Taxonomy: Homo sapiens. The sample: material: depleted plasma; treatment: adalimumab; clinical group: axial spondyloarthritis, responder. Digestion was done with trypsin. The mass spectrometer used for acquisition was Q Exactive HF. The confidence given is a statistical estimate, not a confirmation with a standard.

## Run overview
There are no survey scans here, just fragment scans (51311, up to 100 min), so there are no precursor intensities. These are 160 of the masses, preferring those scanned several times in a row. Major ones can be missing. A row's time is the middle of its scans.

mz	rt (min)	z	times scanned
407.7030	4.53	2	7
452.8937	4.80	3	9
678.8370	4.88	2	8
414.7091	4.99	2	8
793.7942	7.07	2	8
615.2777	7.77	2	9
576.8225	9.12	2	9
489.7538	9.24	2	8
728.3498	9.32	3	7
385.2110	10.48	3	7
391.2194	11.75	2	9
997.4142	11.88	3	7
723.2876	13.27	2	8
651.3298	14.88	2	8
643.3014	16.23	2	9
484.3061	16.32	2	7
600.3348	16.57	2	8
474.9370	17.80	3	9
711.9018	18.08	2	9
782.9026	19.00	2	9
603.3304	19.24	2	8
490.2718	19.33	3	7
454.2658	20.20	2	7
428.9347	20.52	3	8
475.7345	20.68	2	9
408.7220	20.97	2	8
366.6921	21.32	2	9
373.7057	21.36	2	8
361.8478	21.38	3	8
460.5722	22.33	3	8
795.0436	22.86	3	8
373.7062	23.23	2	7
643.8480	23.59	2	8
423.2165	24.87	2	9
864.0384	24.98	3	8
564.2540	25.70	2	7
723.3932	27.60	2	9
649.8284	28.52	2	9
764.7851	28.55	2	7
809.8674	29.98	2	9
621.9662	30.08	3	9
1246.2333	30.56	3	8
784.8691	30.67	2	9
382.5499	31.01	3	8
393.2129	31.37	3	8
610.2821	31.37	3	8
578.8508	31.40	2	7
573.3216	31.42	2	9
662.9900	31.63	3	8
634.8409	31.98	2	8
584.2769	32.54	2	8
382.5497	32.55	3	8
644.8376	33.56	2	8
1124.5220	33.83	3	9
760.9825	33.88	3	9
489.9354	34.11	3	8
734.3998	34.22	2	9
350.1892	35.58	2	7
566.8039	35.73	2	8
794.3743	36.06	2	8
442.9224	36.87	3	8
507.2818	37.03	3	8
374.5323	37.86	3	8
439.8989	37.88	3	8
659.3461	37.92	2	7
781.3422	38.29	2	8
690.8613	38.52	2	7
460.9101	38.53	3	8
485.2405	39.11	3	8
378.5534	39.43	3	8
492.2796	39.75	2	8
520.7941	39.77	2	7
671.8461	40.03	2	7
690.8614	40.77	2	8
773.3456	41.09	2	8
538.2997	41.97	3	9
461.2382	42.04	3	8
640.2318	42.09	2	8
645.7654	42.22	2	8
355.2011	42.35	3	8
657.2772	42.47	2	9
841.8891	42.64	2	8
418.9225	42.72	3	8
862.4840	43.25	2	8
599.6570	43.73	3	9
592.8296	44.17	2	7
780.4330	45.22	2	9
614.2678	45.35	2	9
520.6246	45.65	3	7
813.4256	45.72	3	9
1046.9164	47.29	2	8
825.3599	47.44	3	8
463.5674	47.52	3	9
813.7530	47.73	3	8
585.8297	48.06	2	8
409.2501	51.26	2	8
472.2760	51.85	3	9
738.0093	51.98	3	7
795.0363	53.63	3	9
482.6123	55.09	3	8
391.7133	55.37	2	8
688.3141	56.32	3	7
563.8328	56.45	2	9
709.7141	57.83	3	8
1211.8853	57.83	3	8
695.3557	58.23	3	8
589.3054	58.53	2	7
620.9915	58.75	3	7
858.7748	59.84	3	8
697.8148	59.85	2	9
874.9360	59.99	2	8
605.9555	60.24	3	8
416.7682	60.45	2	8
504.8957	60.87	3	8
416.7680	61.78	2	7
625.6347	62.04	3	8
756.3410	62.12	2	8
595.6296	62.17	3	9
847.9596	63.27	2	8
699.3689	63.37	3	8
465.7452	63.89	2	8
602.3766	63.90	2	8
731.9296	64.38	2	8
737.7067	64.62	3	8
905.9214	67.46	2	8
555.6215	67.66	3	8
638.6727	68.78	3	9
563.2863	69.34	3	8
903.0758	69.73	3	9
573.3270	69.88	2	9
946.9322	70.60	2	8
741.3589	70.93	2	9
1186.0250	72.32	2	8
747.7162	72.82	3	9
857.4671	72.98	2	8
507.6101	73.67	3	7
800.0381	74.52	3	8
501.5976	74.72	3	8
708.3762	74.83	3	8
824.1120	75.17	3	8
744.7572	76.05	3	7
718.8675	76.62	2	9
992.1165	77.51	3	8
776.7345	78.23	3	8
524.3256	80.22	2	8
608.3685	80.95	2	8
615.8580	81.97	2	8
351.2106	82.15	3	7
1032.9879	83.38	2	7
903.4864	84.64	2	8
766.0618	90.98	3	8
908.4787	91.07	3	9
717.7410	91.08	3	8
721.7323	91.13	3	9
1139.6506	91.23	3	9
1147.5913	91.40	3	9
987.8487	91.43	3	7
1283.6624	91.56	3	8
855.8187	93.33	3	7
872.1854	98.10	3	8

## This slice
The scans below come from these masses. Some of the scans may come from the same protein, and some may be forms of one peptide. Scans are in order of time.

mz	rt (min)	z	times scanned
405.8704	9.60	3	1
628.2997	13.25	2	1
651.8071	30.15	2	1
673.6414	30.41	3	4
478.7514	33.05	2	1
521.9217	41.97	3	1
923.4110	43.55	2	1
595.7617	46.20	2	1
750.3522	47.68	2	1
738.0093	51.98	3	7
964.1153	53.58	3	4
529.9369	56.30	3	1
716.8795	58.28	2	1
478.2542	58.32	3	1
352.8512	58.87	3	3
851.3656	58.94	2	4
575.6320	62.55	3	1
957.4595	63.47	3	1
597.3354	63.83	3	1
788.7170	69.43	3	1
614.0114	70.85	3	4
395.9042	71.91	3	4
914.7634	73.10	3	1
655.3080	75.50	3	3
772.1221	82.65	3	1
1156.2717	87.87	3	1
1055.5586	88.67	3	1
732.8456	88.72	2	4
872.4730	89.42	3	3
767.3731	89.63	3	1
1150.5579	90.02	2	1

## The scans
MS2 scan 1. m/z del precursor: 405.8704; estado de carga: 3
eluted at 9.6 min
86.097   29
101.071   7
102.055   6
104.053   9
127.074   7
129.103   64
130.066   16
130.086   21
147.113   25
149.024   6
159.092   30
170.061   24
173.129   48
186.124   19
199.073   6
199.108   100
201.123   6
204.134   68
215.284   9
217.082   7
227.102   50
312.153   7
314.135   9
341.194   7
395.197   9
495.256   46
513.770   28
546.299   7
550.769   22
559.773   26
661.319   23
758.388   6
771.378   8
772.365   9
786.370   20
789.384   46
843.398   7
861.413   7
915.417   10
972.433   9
Assignment: PESLQDRGEGK - very high, 99%
Source protein: Plasma protease C1 inhibitor (SERPING1, P05155)
Fragment ions: {"147.113": "y1 +K", "204.134": "y2 +G", "546.299": "y5 +RGE", "661.319": "y6 +D", "789.384": "y7 +Q", "395.197": "y7++", "495.256": "y9++ +SL", "559.773": "y10++ +E", "227.102": "b2 +PE", "314.135": "b3 +S", "129.103": "y1-H2O", "130.086": "y1-NH3", "186.124": "y2-H2O", "771.378": "y7-H2O", "772.365": "y7-NH3", "550.769": "y10-H2O++", "199.108": "a2", "173.129": "internal SL-CO", "199.073": "internal ES-H2O", "201.123": "internal SL", "217.082": "internal ES", "86.097": "L/I immonium", "101.071": "Q immonium", "102.055": "E immonium"}

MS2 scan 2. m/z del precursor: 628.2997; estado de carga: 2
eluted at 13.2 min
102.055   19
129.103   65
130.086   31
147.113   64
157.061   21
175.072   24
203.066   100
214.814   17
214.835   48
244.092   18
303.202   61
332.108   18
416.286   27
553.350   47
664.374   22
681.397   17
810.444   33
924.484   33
Assignment: SDENEQHLGVK - very high, 99%
Source protein: Mannan-binding lectin serine protease 1 (MASP1, P48740)
Fragment ions: {"147.113": "y1 +K", "303.202": "y3 +GV", "416.286": "y4 +L", "553.350": "y5 +H", "681.397": "y6 +Q", "810.444": "y7 +E", "924.484": "y8 +N", "203.066": "b2 +SD", "332.108": "b3 +E", "129.103": "y1-H2O", "130.086": "y1-NH3", "664.374": "y6-NH3", "175.072": "a2", "244.092": "internal EN", "102.055": "E immonium"}

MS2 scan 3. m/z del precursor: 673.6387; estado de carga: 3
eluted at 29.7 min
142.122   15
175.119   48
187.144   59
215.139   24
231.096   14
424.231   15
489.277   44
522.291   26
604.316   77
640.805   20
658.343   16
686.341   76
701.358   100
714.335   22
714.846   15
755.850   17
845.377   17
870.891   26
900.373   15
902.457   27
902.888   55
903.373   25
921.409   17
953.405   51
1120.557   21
Assignment: ITDN(deam)M(ox)FC(cam)AGYKPDEGKR - very high, 98%
Source protein: Prothrombin (F2, P00734)
Fragment ions: {"175.119": "y1 +R", "489.277": "y4 +EGK", "604.316": "y5 +D", "701.358": "y6 +P", "1120.557": "y10", "640.805": "y11++ +C(cam)", "714.335": "y12++ +F", "845.377": "y14++ +N(deam)M(ox)", "902.888": "y15++ +D", "953.405": "y16++ +T", "215.139": "b2 +IT", "921.409": "y16-CH4SO++", "187.144": "a2"}

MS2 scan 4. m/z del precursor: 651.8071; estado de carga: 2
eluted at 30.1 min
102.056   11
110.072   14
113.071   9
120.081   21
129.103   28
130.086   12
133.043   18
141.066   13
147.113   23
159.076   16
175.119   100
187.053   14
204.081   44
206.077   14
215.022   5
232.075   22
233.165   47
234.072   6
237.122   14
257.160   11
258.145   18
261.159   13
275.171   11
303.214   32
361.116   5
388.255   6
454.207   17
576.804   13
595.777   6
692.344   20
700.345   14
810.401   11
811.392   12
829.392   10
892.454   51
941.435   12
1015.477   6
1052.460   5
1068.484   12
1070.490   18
Assignment: TGESVEFVC(triox)KR - high, 90%
Source protein: Complement factor H (CFH, P08603)
Fragment ions: {"175.119": "y1 +R", "303.214": "y2 +K", "454.207": "y3 +C(triox)", "700.345": "y5 +FV", "829.392": "y6 +E", "159.076": "b2 +TG", "141.066": "b2-H2O", "102.056": "E immonium", "120.081": "F immonium"}

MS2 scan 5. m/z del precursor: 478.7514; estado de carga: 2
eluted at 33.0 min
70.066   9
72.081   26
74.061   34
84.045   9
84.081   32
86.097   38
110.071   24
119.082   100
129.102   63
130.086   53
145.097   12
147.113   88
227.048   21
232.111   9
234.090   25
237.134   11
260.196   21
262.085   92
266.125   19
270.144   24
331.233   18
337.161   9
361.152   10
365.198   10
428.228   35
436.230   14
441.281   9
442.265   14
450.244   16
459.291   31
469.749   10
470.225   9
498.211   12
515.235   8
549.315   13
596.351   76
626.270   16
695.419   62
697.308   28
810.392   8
Assignment: TC(cam)VHQALK - very high, 99%
Source protein: Plasma protease C1 inhibitor (SERPING1, P05155)
Fragment ions: {"147.113": "y1 +K", "260.196": "y2 +L", "331.233": "y3 +A", "459.291": "y4 +Q", "596.351": "y5 +H", "695.419": "y6 +V", "428.228": "y7++ +C(cam)", "262.085": "b2 +TC(cam)", "361.152": "b3 +V", "498.211": "b4 +H", "626.270": "b5 +Q", "697.308": "b6 +A", "810.392": "b7 +L", "129.102": "y1-H2O", "130.086": "y1-NH3", "441.281": "y4-H2O", "442.265": "y4-NH3", "74.061": "a1", "234.090": "a2", "469.749": "precursor-H2O++", "237.134": "internal VH", "266.125": "internal HQ", "337.161": "internal HQA", "436.230": "internal VHQA", "450.244": "internal HQAL", "72.081": "V immonium", "84.045": "Q-NH3 immonium", "84.081": "K-NH3 immonium", "86.097": "L/I immonium", "110.071": "H immonium"}

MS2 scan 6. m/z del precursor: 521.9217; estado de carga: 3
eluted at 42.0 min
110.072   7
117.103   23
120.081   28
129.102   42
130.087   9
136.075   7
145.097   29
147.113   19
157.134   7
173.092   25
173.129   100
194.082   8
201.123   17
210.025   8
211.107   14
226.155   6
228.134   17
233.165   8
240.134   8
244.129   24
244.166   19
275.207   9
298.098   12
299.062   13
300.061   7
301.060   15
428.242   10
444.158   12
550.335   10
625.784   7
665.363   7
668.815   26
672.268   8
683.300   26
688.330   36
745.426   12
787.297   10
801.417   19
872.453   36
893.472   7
Assignment: KEN(deam)M(ox)AATNWKEPK - low, 55%
Source protein: Transformation/transcription domain-associated protein (TRRAP, Q9Y4A5), if the peptide is right
Fragment ions: {"147.113": "y1 +K", "244.166": "y2 +P", "801.417": "y6", "129.102": "y1-H2O", "130.087": "y1-NH3", "226.155": "y2-H2O", "240.134": "b2-H2O"}

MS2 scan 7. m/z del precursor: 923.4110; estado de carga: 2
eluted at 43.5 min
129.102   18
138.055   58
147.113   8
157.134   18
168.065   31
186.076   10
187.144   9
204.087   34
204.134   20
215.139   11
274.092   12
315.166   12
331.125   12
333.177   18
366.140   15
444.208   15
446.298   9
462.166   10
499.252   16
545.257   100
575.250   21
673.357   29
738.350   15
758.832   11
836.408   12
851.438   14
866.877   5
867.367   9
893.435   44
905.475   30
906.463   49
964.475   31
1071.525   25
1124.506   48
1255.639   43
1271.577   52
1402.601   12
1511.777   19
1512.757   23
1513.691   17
Compared with scan 3, the neutral mass is about 173.09 Da lighter. Recurring here: scan 3's b2. Shifted by that mass, divided by the ion's charge: that scan's y14++ to 758.832 (y13++ here), y16++ to 866.877 (y15++ here).
Assignment: ITDNMFC(cam)AGYKPDEGK - very high, 99%
Source protein: Prothrombin (F2, P00734)
Fragment ions: {"147.113": "y1 +K", "204.134": "y2 +G", "333.177": "y3 +E", "545.257": "y5 +PD", "673.357": "y6 +K", "836.408": "y7 +Y", "893.435": "y8 +G", "964.475": "y9 +A", "1124.506": "y10 +C(cam)", "1271.577": "y11 +F", "1402.601": "y12 +M", "758.832": "y13++ +N", "866.877": "y15++ +TD", "215.139": "b2 +IT", "444.208": "b4 +DN", "575.250": "b5 +M", "129.102": "y1-H2O", "315.166": "y3-H2O", "187.144": "a2", "331.125": "internal TDN", "462.166": "internal TDNM"}

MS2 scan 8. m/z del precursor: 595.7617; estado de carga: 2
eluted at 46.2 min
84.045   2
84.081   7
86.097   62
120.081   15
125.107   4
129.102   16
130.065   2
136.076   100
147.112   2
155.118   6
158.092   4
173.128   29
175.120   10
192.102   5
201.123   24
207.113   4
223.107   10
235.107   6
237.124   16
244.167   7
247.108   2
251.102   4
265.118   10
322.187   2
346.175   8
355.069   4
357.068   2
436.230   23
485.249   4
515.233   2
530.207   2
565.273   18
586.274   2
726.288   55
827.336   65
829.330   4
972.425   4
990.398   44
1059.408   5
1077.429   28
Assignment: no peptide assigned

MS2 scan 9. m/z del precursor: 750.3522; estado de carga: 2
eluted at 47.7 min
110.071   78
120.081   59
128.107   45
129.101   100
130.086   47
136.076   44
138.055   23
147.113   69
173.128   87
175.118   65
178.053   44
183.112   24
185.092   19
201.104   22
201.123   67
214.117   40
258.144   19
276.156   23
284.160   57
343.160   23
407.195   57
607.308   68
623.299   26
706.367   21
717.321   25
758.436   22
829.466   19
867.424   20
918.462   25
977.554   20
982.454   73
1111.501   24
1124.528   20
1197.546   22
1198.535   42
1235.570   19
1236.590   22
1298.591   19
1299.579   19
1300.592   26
Assignment: VTTSQ(deam)DM(ox)LSIMEK - very high, 98%
Source protein: Plasma protease C1 inhibitor (SERPING1, P05155)
Fragment ions: {"147.113": "y1 +K", "276.156": "y2 +E", "407.195": "y3 +M", "607.308": "y5 +SI", "867.424": "y7 +M(ox)L", "982.454": "y8 +D", "1111.501": "y9 +Q(deam)", "1198.535": "y10 +S", "1299.579": "y11 +T", "201.123": "b2 +VT", "129.101": "y1-H2O", "130.086": "y1-NH3", "258.144": "y2-H2O", "918.462": "y8-CH4SO", "183.112": "b2-H2O", "284.160": "b3-H2O", "173.128": "a2", "1300.592": "y11 13C"}

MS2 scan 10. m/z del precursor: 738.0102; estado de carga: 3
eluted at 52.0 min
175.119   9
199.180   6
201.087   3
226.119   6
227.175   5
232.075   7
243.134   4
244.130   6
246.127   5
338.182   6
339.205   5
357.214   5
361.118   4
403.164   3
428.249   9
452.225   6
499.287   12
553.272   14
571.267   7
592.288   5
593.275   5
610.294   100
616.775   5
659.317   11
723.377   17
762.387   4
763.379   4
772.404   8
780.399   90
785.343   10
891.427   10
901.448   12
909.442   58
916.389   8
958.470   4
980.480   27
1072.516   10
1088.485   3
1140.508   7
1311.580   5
Assignment: DKLAAC(cam)LEGNC(cam)AEGLGTNYR - very high, 99%
Source protein: Prothrombin (F2, P00734)
Fragment ions: {"175.119": "y1 +R", "338.182": "y2 +Y", "452.225": "y3 +N", "553.272": "y4 +T", "610.294": "y5 +G", "723.377": "y6 +L", "780.399": "y7 +G", "909.442": "y8 +E", "980.480": "y9 +A", "1140.508": "y10 +C(cam)", "1311.580": "y12 +GN", "244.130": "b2 +DK", "357.214": "b3 +L", "428.249": "b4 +A", "499.287": "b5 +A", "659.317": "b6 +C(cam)", "772.404": "b7 +L", "901.448": "b8 +E", "958.470": "b9 +G", "1072.516": "b10 +N", "616.775": "b11++ +C(cam)", "592.288": "y5-H2O", "593.275": "y5-NH3", "762.387": "y7-H2O", "763.379": "y7-NH3", "891.427": "y8-H2O", "226.119": "b2-H2O", "339.205": "b3-H2O", "201.087": "internal AE", "232.075": "internal AC(cam)", "243.134": "internal LE", "361.118": "internal C(cam)AE", "403.164": "internal C(cam)LE"}

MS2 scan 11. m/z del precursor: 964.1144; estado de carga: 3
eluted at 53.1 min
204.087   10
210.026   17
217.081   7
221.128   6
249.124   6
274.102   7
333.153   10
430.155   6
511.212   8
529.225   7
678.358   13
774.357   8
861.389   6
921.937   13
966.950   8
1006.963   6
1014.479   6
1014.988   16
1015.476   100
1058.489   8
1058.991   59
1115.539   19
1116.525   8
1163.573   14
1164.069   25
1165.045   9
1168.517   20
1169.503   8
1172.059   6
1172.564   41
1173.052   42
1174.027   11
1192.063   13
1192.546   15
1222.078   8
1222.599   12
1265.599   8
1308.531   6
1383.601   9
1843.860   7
Assignment: SEGSSVNLSPPLEQ(deam)C(cam)VPDRGQ(deam)QYQGR - very low, 15% or SEGSSVNLSPPLEQC(cam)VPDRGQ(deam)QYQ(deam)GR - very low, 15% or SEGSSVNLSPPLEQ(deam)C(cam)VPDRGQQYQ(deam)GR - very low, 15% or SEGSSVNLSPPLEQC(cam)VPDRGQ(deam)Q(deam)YQGR - very low, 15%
Source protein: Prothrombin (F2, P00734), if the peptide is right
Fragment ions, taking the likeliest candidate: {"966.950": "y16++", "1015.476": "y17++ +P", "1058.991": "y18++ +S", "1115.539": "y19++ +L", "1172.564": "y20++ +N", "1222.078": "y21++ +V", "1265.599": "y22++ +S", "217.081": "b2 +SE", "274.102": "b3 +G", "774.357": "b8", "861.389": "b9 +S", "1006.963": "y17-NH3++", "430.155": "b5-H2O", "529.225": "b6-H2O"}

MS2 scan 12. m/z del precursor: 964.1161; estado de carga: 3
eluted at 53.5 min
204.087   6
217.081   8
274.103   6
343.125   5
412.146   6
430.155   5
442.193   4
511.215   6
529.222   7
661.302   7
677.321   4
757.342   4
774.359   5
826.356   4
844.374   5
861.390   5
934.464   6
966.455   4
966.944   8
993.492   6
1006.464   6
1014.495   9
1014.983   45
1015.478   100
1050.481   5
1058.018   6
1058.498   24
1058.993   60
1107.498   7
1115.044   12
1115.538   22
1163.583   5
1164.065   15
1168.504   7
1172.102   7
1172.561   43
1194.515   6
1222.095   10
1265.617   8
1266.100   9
Assignment: SEGSSVNLSPPLEQ(deam)C(cam)VPDRGQ(deam)QYQGR - very low, 20% or SEGSSVNLSPPLEQ(deam)C(cam)VPDRGQQYQ(deam)GR - very low, 20% or SEGSSVNLSPPLEQ(deam)C(cam)VPDRGQQ(deam)YQGR - very low, 20%
Source protein: Prothrombin (F2, P00734), if the peptide is right
Fragment ions, taking the likeliest candidate: {"993.492": "y8", "966.944": "y16++", "1015.478": "y17++ +P", "1058.993": "y18++ +S", "1115.538": "y19++ +L", "1172.561": "y20++ +N", "1222.095": "y21++ +V", "1265.617": "y22++ +S", "217.081": "b2 +SE", "274.103": "b3 +G", "774.359": "b8", "861.390": "b9 +S", "1006.464": "y17-H2O++", "1050.481": "y18-NH3++", "343.125": "b4-H2O", "430.155": "b5-H2O", "529.222": "b6-H2O", "757.342": "b8-NH3", "844.374": "b9-NH3"}

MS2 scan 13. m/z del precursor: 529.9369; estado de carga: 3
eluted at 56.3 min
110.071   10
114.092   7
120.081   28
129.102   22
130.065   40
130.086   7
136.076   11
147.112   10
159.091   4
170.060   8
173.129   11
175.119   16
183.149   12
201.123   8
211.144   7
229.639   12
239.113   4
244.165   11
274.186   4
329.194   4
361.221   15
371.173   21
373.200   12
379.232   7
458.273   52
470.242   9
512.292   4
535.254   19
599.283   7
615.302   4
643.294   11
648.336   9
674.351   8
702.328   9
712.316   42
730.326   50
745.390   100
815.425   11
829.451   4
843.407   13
Assignment: DGRWQSIPLC(cam)VEK - very high, 99%
Source protein: Complement factor H (CFH, P08603)
Fragment ions: {"147.112": "y1 +K", "535.254": "y4 +C(cam)VE", "648.336": "y5 +L", "745.390": "y6 +P", "373.200": "y6++", "643.294": "b5", "730.326": "b6 +S", "843.407": "b7 +I", "129.102": "y1-H2O", "130.086": "y1-NH3", "712.316": "b6-H2O", "615.302": "a5", "702.328": "a6", "173.129": "internal SI-CO", "183.149": "internal IP-CO", "201.123": "internal SI", "211.144": "internal IP", "371.173": "internal PLC(cam)", "470.242": "internal PLC(cam)V", "599.283": "internal PLC(cam)VE", "159.091": "W immonium"}

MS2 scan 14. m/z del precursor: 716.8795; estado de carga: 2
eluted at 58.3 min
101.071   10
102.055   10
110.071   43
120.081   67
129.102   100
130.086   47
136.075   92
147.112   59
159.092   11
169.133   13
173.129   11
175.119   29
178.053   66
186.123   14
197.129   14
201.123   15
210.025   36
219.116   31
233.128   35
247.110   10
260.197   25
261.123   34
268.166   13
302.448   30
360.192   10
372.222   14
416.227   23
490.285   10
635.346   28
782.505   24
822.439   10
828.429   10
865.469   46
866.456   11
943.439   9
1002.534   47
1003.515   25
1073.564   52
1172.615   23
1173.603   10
Assignment: YPVAHFIDQ(deam)TLK - very high, 98%
Source protein: Plasma protease C1 inhibitor (SERPING1, P05155)
Fragment ions: {"147.112": "y1 +K", "260.197": "y2 +L", "490.285": "y4 +Q(deam)T", "865.469": "y7 +FID", "1002.534": "y8 +H", "1073.564": "y9 +A", "1172.615": "y10 +V", "635.346": "y11++ +P", "261.123": "b2 +YP", "360.192": "b3 +V", "828.429": "b7", "129.102": "y1-H2O", "130.086": "y1-NH3", "233.128": "a2", "169.133": "internal PV-CO", "197.129": "internal PV", "268.166": "internal PVA", "110.071": "H immonium", "120.081": "F immonium", "136.075": "Y immonium"}

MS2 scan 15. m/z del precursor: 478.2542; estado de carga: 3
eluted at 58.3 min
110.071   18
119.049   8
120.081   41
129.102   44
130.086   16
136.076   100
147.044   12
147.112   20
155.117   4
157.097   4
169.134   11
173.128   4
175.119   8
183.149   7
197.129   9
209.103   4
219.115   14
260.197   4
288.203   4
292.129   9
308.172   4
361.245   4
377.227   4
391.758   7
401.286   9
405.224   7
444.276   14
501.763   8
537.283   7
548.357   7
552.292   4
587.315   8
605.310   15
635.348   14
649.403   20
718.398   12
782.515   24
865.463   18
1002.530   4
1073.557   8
The same neutral mass as scan 14, in a different charge state and at about the same time. The peaks in common include that scan's y1, y2, y7, y8, y9 and y11++.
Assignment: YPVAHFIDQ(deam)TLK - very high, 98%
Source protein: Plasma protease C1 inhibitor (SERPING1, P05155)
Fragment ions: {"147.112": "y1 +K", "260.197": "y2 +L", "361.245": "y3 +T", "605.310": "y5 +DQ(deam)", "718.398": "y6 +I", "865.463": "y7 +F", "1002.530": "y8 +H", "501.763": "y8++", "1073.557": "y9 +A", "537.283": "y9++", "635.348": "y11++ +PV", "129.102": "y1-H2O", "130.086": "y1-NH3", "169.134": "internal PV-CO", "197.129": "internal PV", "209.103": "internal AH", "308.172": "internal VAH", "405.224": "internal PVAH", "552.292": "internal PVAHF", "110.071": "H immonium", "120.081": "F immonium", "136.076": "Y immonium"}

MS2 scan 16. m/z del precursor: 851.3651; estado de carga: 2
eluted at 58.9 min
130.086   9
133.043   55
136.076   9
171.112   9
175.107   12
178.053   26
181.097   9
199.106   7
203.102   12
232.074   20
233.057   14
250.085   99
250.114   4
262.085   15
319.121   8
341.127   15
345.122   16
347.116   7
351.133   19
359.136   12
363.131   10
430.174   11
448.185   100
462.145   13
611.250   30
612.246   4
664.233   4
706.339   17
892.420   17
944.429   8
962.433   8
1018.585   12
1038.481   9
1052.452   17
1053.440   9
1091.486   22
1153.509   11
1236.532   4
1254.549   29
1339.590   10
Assignment: TTC(cam)WDGKLEYPTC(cam)A - very high, 99%
Source protein: Complement factor H (CFH, P08603) (or a close relative)
Fragment ions: {"250.085": "y2 +C(cam)A", "351.133": "y3 +T", "448.185": "y4 +P", "611.250": "y5 +Y", "1038.481": "y9", "1153.509": "y10 +D", "1339.590": "y11 +W", "203.102": "b2 +TT", "363.131": "b3 +C(cam)", "664.233": "b5 +WD", "962.433": "b8 +GKL", "1091.486": "b9 +E", "1254.549": "b10 +Y", "232.074": "y2-H2O", "430.174": "y4-H2O", "345.122": "b3-H2O", "944.429": "b8-H2O", "1236.532": "b10-H2O", "175.107": "a2", "171.112": "internal PT-CO", "181.097": "internal PT-H2O", "199.106": "internal PT", "262.085": "internal TC(cam)", "319.121": "internal C(cam)W-CO", "347.116": "internal C(cam)W", "359.136": "internal WDG", "462.145": "internal C(cam)WD", "133.043": "C(cam) immonium", "136.076": "Y immonium"}

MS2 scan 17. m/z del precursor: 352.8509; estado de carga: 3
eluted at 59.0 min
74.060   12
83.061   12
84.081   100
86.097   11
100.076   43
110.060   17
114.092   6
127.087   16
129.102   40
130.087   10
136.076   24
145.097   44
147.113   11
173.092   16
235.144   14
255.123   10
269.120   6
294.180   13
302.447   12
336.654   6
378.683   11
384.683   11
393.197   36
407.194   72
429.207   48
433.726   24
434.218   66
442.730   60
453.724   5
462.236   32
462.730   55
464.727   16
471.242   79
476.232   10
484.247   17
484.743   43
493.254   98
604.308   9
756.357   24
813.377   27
Assignment: no confident match

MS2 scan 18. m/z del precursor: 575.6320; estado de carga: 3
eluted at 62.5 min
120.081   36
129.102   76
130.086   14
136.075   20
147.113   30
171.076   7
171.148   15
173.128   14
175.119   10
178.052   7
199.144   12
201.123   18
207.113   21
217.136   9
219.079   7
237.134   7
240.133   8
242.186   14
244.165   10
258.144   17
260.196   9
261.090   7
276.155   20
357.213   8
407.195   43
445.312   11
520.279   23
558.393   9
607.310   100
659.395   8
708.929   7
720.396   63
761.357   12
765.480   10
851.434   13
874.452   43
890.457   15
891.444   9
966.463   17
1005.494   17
Relative to scan 9, this peptide measures about 225.18 Da heavier. The peaks in common include that scan's y1, y2, y3 and y5.
Assignment: IKVTTSQ(deam)DMLSIMEK - high, 90%
Source protein: Plasma protease C1 inhibitor (SERPING1, P05155)
Fragment ions: {"147.113": "y1 +K", "276.155": "y2 +E", "407.195": "y3 +M", "520.279": "y4 +I", "607.310": "y5 +S", "720.396": "y6 +L", "851.434": "y7 +M", "966.463": "y8 +D", "242.186": "b2 +IK", "874.452": "b8", "1005.494": "b9 +M", "129.102": "y1-H2O", "130.086": "y1-NH3", "258.144": "y2-H2O", "173.128": "internal VT-CO", "201.123": "internal VT", "261.090": "internal ME"}

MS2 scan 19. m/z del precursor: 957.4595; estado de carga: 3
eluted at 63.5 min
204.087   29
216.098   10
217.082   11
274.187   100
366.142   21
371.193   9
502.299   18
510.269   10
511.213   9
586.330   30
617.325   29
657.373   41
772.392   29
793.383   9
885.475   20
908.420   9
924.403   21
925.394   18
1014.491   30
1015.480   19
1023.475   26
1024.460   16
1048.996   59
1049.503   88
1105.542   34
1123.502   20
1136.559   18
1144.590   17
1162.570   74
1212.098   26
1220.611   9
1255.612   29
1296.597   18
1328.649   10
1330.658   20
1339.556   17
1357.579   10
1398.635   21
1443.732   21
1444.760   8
Assignment: SEGSSVNLS(-h2o)PPLEQC(cam)VPDRGQQYQGR - very low, 30% or SEGSSVNLSPPLEQC(cam)VPD(-h2o)RGQQYQGR - very low, 5%
Source protein: Prothrombin (F2, P00734), if the peptide is right
Fragment ions, taking the likeliest candidate: {"1014.491": "y17++", "1048.996": "y18++ +S(-h2o)", "1105.542": "y19++ +L", "1162.570": "y20++ +N", "1212.098": "y21++ +V", "1255.612": "y22++ +S", "217.082": "b2 +SE", "371.193": "internal LEQ", "1049.503": "y18++ 13C"}

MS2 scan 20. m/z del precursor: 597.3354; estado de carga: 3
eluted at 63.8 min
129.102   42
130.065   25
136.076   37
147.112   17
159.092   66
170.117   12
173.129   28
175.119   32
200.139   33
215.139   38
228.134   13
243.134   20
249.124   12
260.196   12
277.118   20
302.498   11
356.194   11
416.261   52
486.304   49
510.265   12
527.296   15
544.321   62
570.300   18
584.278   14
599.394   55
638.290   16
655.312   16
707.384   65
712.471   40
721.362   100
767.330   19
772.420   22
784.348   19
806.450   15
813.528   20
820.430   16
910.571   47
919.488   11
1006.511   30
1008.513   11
Assignment: LEM(ox)SKFQPTLLTLPR - very high, 99%
Source protein: Plasma protease C1 inhibitor (SERPING1, P05155)
Fragment ions: {"175.119": "y1 +R", "486.304": "y4 +TLP", "599.394": "y5 +L", "712.471": "y6 +L", "813.528": "y7 +T", "910.571": "y8 +P", "243.134": "b2 +LE", "215.139": "a2"}

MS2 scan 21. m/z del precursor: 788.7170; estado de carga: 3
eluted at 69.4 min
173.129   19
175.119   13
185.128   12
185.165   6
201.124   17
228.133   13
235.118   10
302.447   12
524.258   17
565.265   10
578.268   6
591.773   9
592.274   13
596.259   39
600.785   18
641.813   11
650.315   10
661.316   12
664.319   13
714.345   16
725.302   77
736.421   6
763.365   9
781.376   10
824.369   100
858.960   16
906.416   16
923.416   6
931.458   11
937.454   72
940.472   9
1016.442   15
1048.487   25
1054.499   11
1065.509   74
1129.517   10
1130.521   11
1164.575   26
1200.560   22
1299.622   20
Assignment: ALSKHQ(deam)DFNSAVQLVENFC(cam)R - moderate, 80% or ALSKHQDFN(deam)SAVQLVENFC(cam)R - very low, 5%
Source protein: Prothrombin (F2, P00734)
Fragment ions, taking the likeliest candidate: {"175.119": "y1 +R", "596.259": "y4 +NFC(cam)", "725.302": "y5 +E", "824.369": "y6 +V", "937.454": "y7 +L", "1065.509": "y8 +Q", "1164.575": "y9 +V", "185.128": "b2 +AL", "781.376": "b7", "1129.517": "b10 +FNS", "565.265": "b10++", "1200.560": "b11 +A", "600.785": "b11++", "1299.622": "b12 +V", "650.315": "b12++", "714.345": "b13++ +Q", "1048.487": "y8-NH3", "524.258": "y8-H2O++", "763.365": "b7-H2O", "591.773": "b11-H2O++", "592.274": "b11-NH3++", "173.129": "internal LS-CO", "201.124": "internal LS", "228.133": "internal VQ", "1130.521": "b10 13C"}

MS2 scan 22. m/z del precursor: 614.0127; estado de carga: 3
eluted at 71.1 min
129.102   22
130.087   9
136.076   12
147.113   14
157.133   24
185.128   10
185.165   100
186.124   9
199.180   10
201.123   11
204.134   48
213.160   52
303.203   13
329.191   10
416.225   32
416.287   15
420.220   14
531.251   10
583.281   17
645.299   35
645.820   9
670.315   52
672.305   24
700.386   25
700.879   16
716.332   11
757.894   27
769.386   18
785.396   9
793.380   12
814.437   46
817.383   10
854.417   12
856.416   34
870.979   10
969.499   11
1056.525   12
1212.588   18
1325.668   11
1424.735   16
Assignment: AGLSHM(ox)LIQRVHYAVK with an M+1 precursor - low, 55% or VTLGQMHGLLTERRTK - very low, 15%
Source protein: Alpha-mannosidase 2 (MAN2A1, Q16706), if the peptide is right
Fragment ions, taking the likeliest candidate: {"147.113": "y1 +K", "420.220": "b8++", "129.102": "y1-H2O", "130.087": "y1-NH3", "136.076": "Y immonium"}

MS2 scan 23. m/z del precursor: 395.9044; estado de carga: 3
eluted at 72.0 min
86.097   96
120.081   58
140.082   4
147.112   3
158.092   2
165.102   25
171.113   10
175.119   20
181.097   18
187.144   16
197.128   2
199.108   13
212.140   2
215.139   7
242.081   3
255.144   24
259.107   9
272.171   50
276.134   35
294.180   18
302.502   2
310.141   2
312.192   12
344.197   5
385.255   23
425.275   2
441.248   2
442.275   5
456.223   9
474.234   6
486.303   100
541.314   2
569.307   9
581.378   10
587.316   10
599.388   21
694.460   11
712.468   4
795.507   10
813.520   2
Compared with scan 20, the neutral mass is about 604.29 Da lighter. Recurring here: that scan's y1, y4, y5, y6 and y7.
Assignment: FQPTLLTLPR - very high, 99%
Source protein: Plasma protease C1 inhibitor (SERPING1, P05155)
Fragment ions: {"175.119": "y1 +R", "272.171": "y2 +P", "385.255": "y3 +L", "486.303": "y4 +T", "599.388": "y5 +L", "712.468": "y6 +L", "813.520": "y7 +T", "276.134": "b2 +FQ", "474.234": "b4 +PT", "587.316": "b5 +L", "158.092": "y1-NH3", "255.144": "y2-NH3", "581.378": "y5-H2O", "694.460": "y6-H2O", "795.507": "y7-H2O", "259.107": "b2-NH3", "456.223": "b4-H2O", "569.307": "b5-H2O", "171.113": "internal PT-CO", "181.097": "internal PT-H2O", "187.144": "internal TL-CO", "197.128": "internal TL-H2O", "199.108": "internal PT", "215.139": "internal TL", "294.180": "internal PTL-H2O", "312.192": "internal PTL", "425.275": "internal PTLL", "86.097": "L/I immonium", "120.081": "F immonium"}

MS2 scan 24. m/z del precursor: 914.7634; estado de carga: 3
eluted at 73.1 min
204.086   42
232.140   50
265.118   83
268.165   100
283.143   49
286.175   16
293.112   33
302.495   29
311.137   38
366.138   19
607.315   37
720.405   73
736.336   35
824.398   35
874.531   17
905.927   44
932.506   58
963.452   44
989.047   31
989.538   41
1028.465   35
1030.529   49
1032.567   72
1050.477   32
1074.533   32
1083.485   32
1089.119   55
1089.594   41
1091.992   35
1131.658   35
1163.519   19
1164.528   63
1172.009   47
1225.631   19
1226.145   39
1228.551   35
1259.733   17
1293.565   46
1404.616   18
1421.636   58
Assignment: VSVLC(cam)QEN(deam)YLIQEGEEITC(cam)KDGR with an M+1 precursor - high, 85%
Source protein: Complement factor H (CFH, P08603)
Fragment ions: {"232.140": "y2 +GR", "736.336": "y6", "1164.528": "y10", "1293.565": "y11 +E", "1421.636": "y12 +Q", "824.398": "y14++ +LI", "905.927": "y15++ +Y", "963.452": "y16++ +N(deam)", "1091.992": "y18++ +QE", "1172.009": "y19++ +C(cam)", "1228.551": "y20++ +L", "286.175": "b3 +VSV", "1404.616": "y12-NH3", "1083.485": "y18-NH3++", "268.165": "b3-H2O"}

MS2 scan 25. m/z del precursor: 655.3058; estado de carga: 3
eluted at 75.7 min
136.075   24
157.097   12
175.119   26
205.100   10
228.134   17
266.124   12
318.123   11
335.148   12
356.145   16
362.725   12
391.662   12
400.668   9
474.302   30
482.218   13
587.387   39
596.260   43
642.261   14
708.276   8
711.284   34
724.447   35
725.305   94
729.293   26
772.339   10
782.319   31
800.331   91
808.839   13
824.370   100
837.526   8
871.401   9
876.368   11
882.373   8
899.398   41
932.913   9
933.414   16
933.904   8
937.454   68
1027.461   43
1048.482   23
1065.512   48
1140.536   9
Assignment: HQDFNSAVQLVENFC(cam)R - very high, 99%
Source protein: Prothrombin (F2, P00734)
Fragment ions: {"175.119": "y1 +R", "335.148": "y2 +C(cam)", "482.218": "y3 +F", "596.260": "y4 +N", "725.305": "y5 +E", "824.370": "y6 +V", "937.454": "y7 +L", "1065.512": "y8 +Q", "266.124": "b2 +HQ", "642.261": "b5 +DFN", "729.293": "b6 +S", "800.331": "b7 +A", "400.668": "b7++", "899.398": "b8 +V", "1027.461": "b9 +Q", "1140.536": "b10 +L", "318.123": "y2-NH3", "708.276": "y5-NH3", "1048.482": "y8-NH3", "711.284": "b6-H2O", "356.145": "b6-H2O++", "782.319": "b7-H2O", "391.662": "b7-H2O++", "882.373": "b8-NH3", "772.339": "a7", "871.401": "a8", "228.134": "internal VQ"}

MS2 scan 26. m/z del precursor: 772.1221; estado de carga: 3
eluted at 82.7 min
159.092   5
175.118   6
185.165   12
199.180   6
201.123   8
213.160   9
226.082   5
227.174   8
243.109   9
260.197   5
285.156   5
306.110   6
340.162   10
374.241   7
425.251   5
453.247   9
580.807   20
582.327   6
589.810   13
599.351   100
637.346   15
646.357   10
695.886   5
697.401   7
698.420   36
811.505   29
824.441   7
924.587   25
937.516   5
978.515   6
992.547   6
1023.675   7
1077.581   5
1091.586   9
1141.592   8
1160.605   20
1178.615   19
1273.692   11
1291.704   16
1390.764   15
Assignment: VGQLQLSHN(deam)LSLVILVPQNLK - low, 50% or VGQLQ(deam)LSHNLSLVILVPQNLK - low, 45%
Source protein: Plasma protease C1 inhibitor (SERPING1, P05155)
Fragment ions, taking the likeliest candidate: {"260.197": "y2 +LK", "374.241": "y3 +N", "599.351": "y5 +PQ", "698.420": "y6 +V", "811.505": "y7 +L", "924.587": "y8 +I", "285.156": "b3 +VGQ", "1091.586": "b10", "1178.615": "b11 +S", "589.810": "b11++", "1291.704": "b12 +L", "646.357": "b12++", "1390.764": "b13 +V", "695.886": "b13++", "582.327": "y5-NH3", "1160.605": "b11-H2O", "580.807": "b11-H2O++", "1273.692": "b12-H2O", "637.346": "b12-H2O++", "185.165": "internal LV-CO", "199.180": "internal IL-CO", "201.123": "internal LS", "213.160": "internal LV", "227.174": "internal IL", "243.109": "internal QN", "340.162": "internal PQN", "453.247": "internal PQNL"}

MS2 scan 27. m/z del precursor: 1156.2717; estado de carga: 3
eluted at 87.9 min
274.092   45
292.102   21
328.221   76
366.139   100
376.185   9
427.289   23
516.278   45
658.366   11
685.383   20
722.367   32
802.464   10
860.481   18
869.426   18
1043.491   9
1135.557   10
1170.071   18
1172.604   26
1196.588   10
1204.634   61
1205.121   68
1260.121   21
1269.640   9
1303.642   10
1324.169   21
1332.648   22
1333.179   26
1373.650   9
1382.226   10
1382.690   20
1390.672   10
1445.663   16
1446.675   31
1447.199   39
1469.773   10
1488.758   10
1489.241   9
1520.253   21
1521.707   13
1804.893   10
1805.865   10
Assignment: TLLVFEVQ(deam)QPFLFVLWDQQHKFPVFM(ox)GR - very low, 25% or TLLVFEVQQ(deam)PFLFVLWDQQHKFPVFM(ox)GR - very low, 20% or TLLVFEVQQPFLFVLWDQ(deam)QHKFPVFM(ox)GR - very low, 15% or TLLVFEVQQPFLFVLWDQQ(deam)HKFPVFM(ox)GR - very low, 15%
Source protein: Plasma protease C1 inhibitor (SERPING1, P05155), if the peptide is right
Fragment ions, taking the likeliest candidate: {"722.367": "y6", "869.426": "y7 +F", "1390.672": "y11", "1804.893": "y14 +LWD", "1204.634": "y19++", "1333.179": "y21++ +Q(deam)Q", "1382.690": "y22++ +V", "1447.199": "y23++ +E", "328.221": "b3 +TLL", "427.289": "b4 +V", "802.464": "b7 +FEV", "658.366": "y6-CH4SO", "1373.650": "y11-NH3", "1260.121": "y20-NH3++", "1324.169": "y21-H2O++", "685.383": "b6-H2O", "376.185": "internal VFE"}

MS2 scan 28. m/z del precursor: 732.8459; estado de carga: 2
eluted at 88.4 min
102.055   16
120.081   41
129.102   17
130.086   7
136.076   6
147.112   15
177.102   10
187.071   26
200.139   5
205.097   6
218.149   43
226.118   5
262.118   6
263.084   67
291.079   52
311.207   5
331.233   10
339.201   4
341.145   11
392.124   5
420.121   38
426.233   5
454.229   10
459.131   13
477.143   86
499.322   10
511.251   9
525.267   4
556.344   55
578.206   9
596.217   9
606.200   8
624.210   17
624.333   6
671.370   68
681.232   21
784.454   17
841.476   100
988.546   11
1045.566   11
Assignment: C(pyrocam)FEGFGIDGPAIAK - moderate, 75%
Source protein: Complement factor H (CFH, P08603), if the peptide is right
Fragment ions: {"147.112": "y1 +K", "218.149": "y2 +A", "331.233": "y3 +I", "499.322": "y5 +PA", "556.344": "y6 +G", "671.370": "y7 +D", "784.454": "y8 +I", "841.476": "y9 +G", "988.546": "y10 +F", "1045.566": "y11 +G", "291.079": "b2 +C(pyrocam)F", "420.121": "b3 +E", "477.143": "b4 +G", "624.210": "b5 +F", "681.232": "b6 +G", "129.102": "y1-H2O", "130.086": "y1-NH3", "200.139": "y2-H2O", "459.131": "b4-H2O", "606.200": "b5-H2O", "263.084": "a2", "392.124": "a3", "596.217": "a5", "177.102": "internal GF-CO", "187.071": "internal EG", "205.097": "internal GF", "226.118": "internal GPA", "262.118": "internal GFG", "339.201": "internal GPAI", "341.145": "internal DGPA", "102.055": "E immonium", "120.081": "F immonium"}

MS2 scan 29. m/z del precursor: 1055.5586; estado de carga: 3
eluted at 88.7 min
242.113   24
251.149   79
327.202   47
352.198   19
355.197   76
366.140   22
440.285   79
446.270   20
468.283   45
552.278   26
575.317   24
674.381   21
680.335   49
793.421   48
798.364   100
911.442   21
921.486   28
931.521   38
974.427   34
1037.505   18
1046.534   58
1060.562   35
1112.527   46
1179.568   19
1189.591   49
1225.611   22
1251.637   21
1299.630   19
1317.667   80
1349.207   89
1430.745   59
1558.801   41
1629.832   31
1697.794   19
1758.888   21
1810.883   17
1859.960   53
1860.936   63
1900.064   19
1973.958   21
Assignment: LPSGLPVSLLTLYLDN(deam)NKISNIPDEYFK - low, 45% or LPSGLPVSLLTLYLDNN(deam)KISNIPDEYFK - low, 40%
Source protein: Lumican (LUM, P51884)
Fragment ions, taking the likeliest candidate: {"798.364": "y6", "911.442": "y7 +I", "1112.527": "y9 +SN", "1225.611": "y10 +I", "1697.794": "y14", "1810.883": "y15 +L", "1973.958": "y16 +Y", "1349.207": "y23++", "355.197": "b4", "468.283": "b5 +L", "327.202": "a4", "440.285": "a5", "242.113": "internal PSG"}

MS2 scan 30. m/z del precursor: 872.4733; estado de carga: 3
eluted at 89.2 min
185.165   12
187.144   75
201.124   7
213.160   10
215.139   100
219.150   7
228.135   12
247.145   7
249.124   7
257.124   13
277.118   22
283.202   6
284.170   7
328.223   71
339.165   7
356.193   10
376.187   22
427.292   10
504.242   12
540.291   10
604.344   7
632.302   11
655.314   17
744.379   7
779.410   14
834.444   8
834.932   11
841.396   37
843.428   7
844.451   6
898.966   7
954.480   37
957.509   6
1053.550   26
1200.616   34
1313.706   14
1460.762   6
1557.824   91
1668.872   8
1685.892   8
Assignment: TLLVFEVQQPFLFVLWDQQHK - very high, 99%
Source protein: Plasma protease C1 inhibitor (SERPING1, P05155)
Fragment ions: {"284.170": "y2 +HK", "540.291": "y4 +QQ", "655.314": "y5 +D", "841.396": "y6 +W", "954.480": "y7 +L", "1053.550": "y8 +V", "1200.616": "y9 +F", "1313.706": "y10 +L", "1460.762": "y11 +F", "1557.824": "y12 +P", "779.410": "y12++", "1685.892": "y13 +Q", "215.139": "b2 +TL", "328.223": "b3 +L", "427.292": "b4 +V", "1668.872": "y13-NH3", "834.444": "y13-H2O++", "834.932": "y13-NH3++", "898.966": "y14-NH3++", "187.144": "a2", "185.165": "internal LV-CO", "213.160": "internal LV", "219.150": "internal VF-CO", "228.135": "internal VQ", "247.145": "internal VF", "249.124": "internal FE-CO", "257.124": "internal QQ", "277.118": "internal FE", "356.193": "internal VQQ", "376.187": "internal VFE", "504.242": "internal FEVQ"}

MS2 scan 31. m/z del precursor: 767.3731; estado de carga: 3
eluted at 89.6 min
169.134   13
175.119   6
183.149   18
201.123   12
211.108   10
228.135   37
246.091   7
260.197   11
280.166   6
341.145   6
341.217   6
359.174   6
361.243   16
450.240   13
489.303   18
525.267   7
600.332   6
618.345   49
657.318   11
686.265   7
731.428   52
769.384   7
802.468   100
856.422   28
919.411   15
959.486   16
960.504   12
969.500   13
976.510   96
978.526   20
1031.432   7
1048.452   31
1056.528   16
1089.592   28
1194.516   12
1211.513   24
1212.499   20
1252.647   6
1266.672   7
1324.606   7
Assignment: NN(deam)NDN(deam)IFLSPLSISTAFAMTK - very low, 20% or NN(deam)N(deam)DNIFLSPLSISTAFAMTK - very low, 20% or NNN(deam)DN(deam)IFLSPLSISTAFAMTK - very low, 10% or NNN(deam)DNIFLSPLSISTAFAMTK with an M+1 precursor - very low, 5%
Source protein: Antithrombin-III (SERPINC1, P41361, Bos taurus), a common contaminant, if the peptide is right
Fragment ions, taking the likeliest candidate: {"450.240": "y4", "769.384": "y7 +TAF", "856.422": "y8 +S", "969.500": "y9 +I", "1056.528": "y10 +S", "1266.672": "y12 +PL"}

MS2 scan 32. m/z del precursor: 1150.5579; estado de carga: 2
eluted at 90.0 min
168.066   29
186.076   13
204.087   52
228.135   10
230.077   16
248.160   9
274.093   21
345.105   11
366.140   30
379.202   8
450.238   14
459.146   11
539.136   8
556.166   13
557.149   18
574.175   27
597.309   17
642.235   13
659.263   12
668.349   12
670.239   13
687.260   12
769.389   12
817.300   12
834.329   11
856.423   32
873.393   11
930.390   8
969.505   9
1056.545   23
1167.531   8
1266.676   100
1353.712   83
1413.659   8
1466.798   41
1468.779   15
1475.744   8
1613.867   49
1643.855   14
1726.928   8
Assignment: NN(deam)N(deam)DNIFLSPLSISTAFAMTK - low, 60% or NN(deam)NDN(deam)IFLSPLSISTAFAMTK - very low, 20% or N(deam)NN(deam)DNIFLSPLSISTAFAMTK - very low, 15%
Source protein: Antithrombin-III (SERPINC1, P41361, Bos taurus), a common contaminant
Fragment ions, taking the likeliest candidate: {"248.160": "y2 +TK", "379.202": "y3 +M", "450.238": "y4 +A", "597.309": "y5 +F", "668.349": "y6 +A", "769.389": "y7 +T", "856.423": "y8 +S", "969.505": "y9 +I", "1056.545": "y10 +S", "1266.676": "y12 +PL", "1353.712": "y13 +S", "1466.798": "y14 +L", "1613.867": "y15 +F", "230.077": "b2 +NN(deam)", "345.105": "b3 +N(deam)", "574.175": "b5 +DN", "687.260": "b6 +I", "834.329": "b7 +F", "556.166": "b5-H2O", "557.149": "b5-NH3", "670.239": "b6-NH3", "817.300": "b7-NH3", "930.390": "b8-NH3", "659.263": "a6", "228.135": "internal NI"}

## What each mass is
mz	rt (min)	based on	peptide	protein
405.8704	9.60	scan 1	PESLQDRGEGK	SERPING1
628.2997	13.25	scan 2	SDENEQHLGVK	MASP1
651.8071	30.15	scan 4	TGESVEFVC(triox)KR	CFH
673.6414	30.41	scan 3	ITDN(deam)M(ox)FC(cam)AGYKPDEGKR	F2
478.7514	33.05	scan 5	TC(cam)VHQALK	SERPING1
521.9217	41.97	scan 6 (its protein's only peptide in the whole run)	KEN(deam)M(ox)AATNWKEPK (uncertain)	TRRAP, if the peptide is right (rests on one peptide)
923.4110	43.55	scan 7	ITDNMFC(cam)AGYKPDEGK	F2
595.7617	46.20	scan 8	unknown	-
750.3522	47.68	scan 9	VTTSQ(deam)DM(ox)LSIMEK	SERPING1
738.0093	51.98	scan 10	DKLAAC(cam)LEGNC(cam)AEGLGTNYR	F2
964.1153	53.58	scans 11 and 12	SEGSSVNLSPPLEQ(deam)C(cam)VPDRGQ(deam)QYQGR (only a guess)	F2, if the peptide is right
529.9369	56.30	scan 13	DGRWQSIPLC(cam)VEK	CFH
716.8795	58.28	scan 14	YPVAHFIDQ(deam)TLK	SERPING1
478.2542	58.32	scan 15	YPVAHFIDQ(deam)TLK	SERPING1
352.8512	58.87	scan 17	unknown	-
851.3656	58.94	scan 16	TTC(cam)WDGKLEYPTC(cam)A	CFH (or a close relative)
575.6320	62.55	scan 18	IKVTTSQ(deam)DMLSIMEK	SERPING1
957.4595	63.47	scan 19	SEGSSVNLS(-h2o)PPLEQC(cam)VPDRGQQYQGR (only a guess)	F2, if the peptide is right
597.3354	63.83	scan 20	LEM(ox)SKFQPTLLTLPR	SERPING1
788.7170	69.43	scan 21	ALSKHQ(deam)DFNSAVQLVENFC(cam)R (site uncertain)	F2
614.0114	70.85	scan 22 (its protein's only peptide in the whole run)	AGLSHM(ox)LIQRVHYAVK with an M+1 precursor (uncertain)	MAN2A1, if the peptide is right (rests on one peptide)
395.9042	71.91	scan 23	FQPTLLTLPR	SERPING1
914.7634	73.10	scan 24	VSVLC(cam)QEN(deam)YLIQEGEEITC(cam)KDGR with an M+1 precursor	CFH
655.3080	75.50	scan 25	HQDFNSAVQLVENFC(cam)R	F2
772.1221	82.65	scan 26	VGQLQLSHN(deam)LSLVILVPQNLK (site uncertain)	SERPING1
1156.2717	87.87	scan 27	TLLVFEVQ(deam)QPFLFVLWDQQHKFPVFM(ox)GR (only a guess)	SERPING1, if the peptide is right
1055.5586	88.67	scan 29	LPSGLPVSLLTLYLDN(deam)NKISNIPDEYFK (site uncertain)	LUM
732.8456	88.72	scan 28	C(pyrocam)FEGFGIDGPAIAK (uncertain)	CFH, if the peptide is right
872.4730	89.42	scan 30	TLLVFEVQQPFLFVLWDQQHK	SERPING1
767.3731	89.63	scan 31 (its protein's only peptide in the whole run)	NN(deam)NDN(deam)IFLSPLSISTAFAMTK (only a guess)	SERPINC1 of Bos taurus, a contaminant, if the peptide is right (rests on one peptide)
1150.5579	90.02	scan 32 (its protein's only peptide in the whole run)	NN(deam)N(deam)DNIFLSPLSISTAFAMTK (site uncertain)	SERPINC1 of Bos taurus, a contaminant (rests on one peptide)

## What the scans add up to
- Scans 1, 5, 9, 14, 15, 18, 20, 23, 26 and 30: 9 peptides of Plasma protease C1 inhibitor (SERPING1, P05155). These scans cover residues 34-44, 204-211, 330-341, 344-364, 386-415 and 467-487 of its 500 residues. Scan 27 may belong here too.
- Scans 3, 7, 10, 21 and 25: 5 peptides of Prothrombin (F2, P00734). These scans cover residues 98-117, 244-263 and 544-560 of its 622 residues. Scans 11, 12 and 19 may belong here too.
- Scans 4, 13, 16 and 24: 4 peptides of Complement factor H (CFH, P08603). These scans cover residues 835-867, 1193-1203 and 1216-1229 of its 1231 residues. 1 of the peptides could also come from a close relative. Scan 28 may belong here too.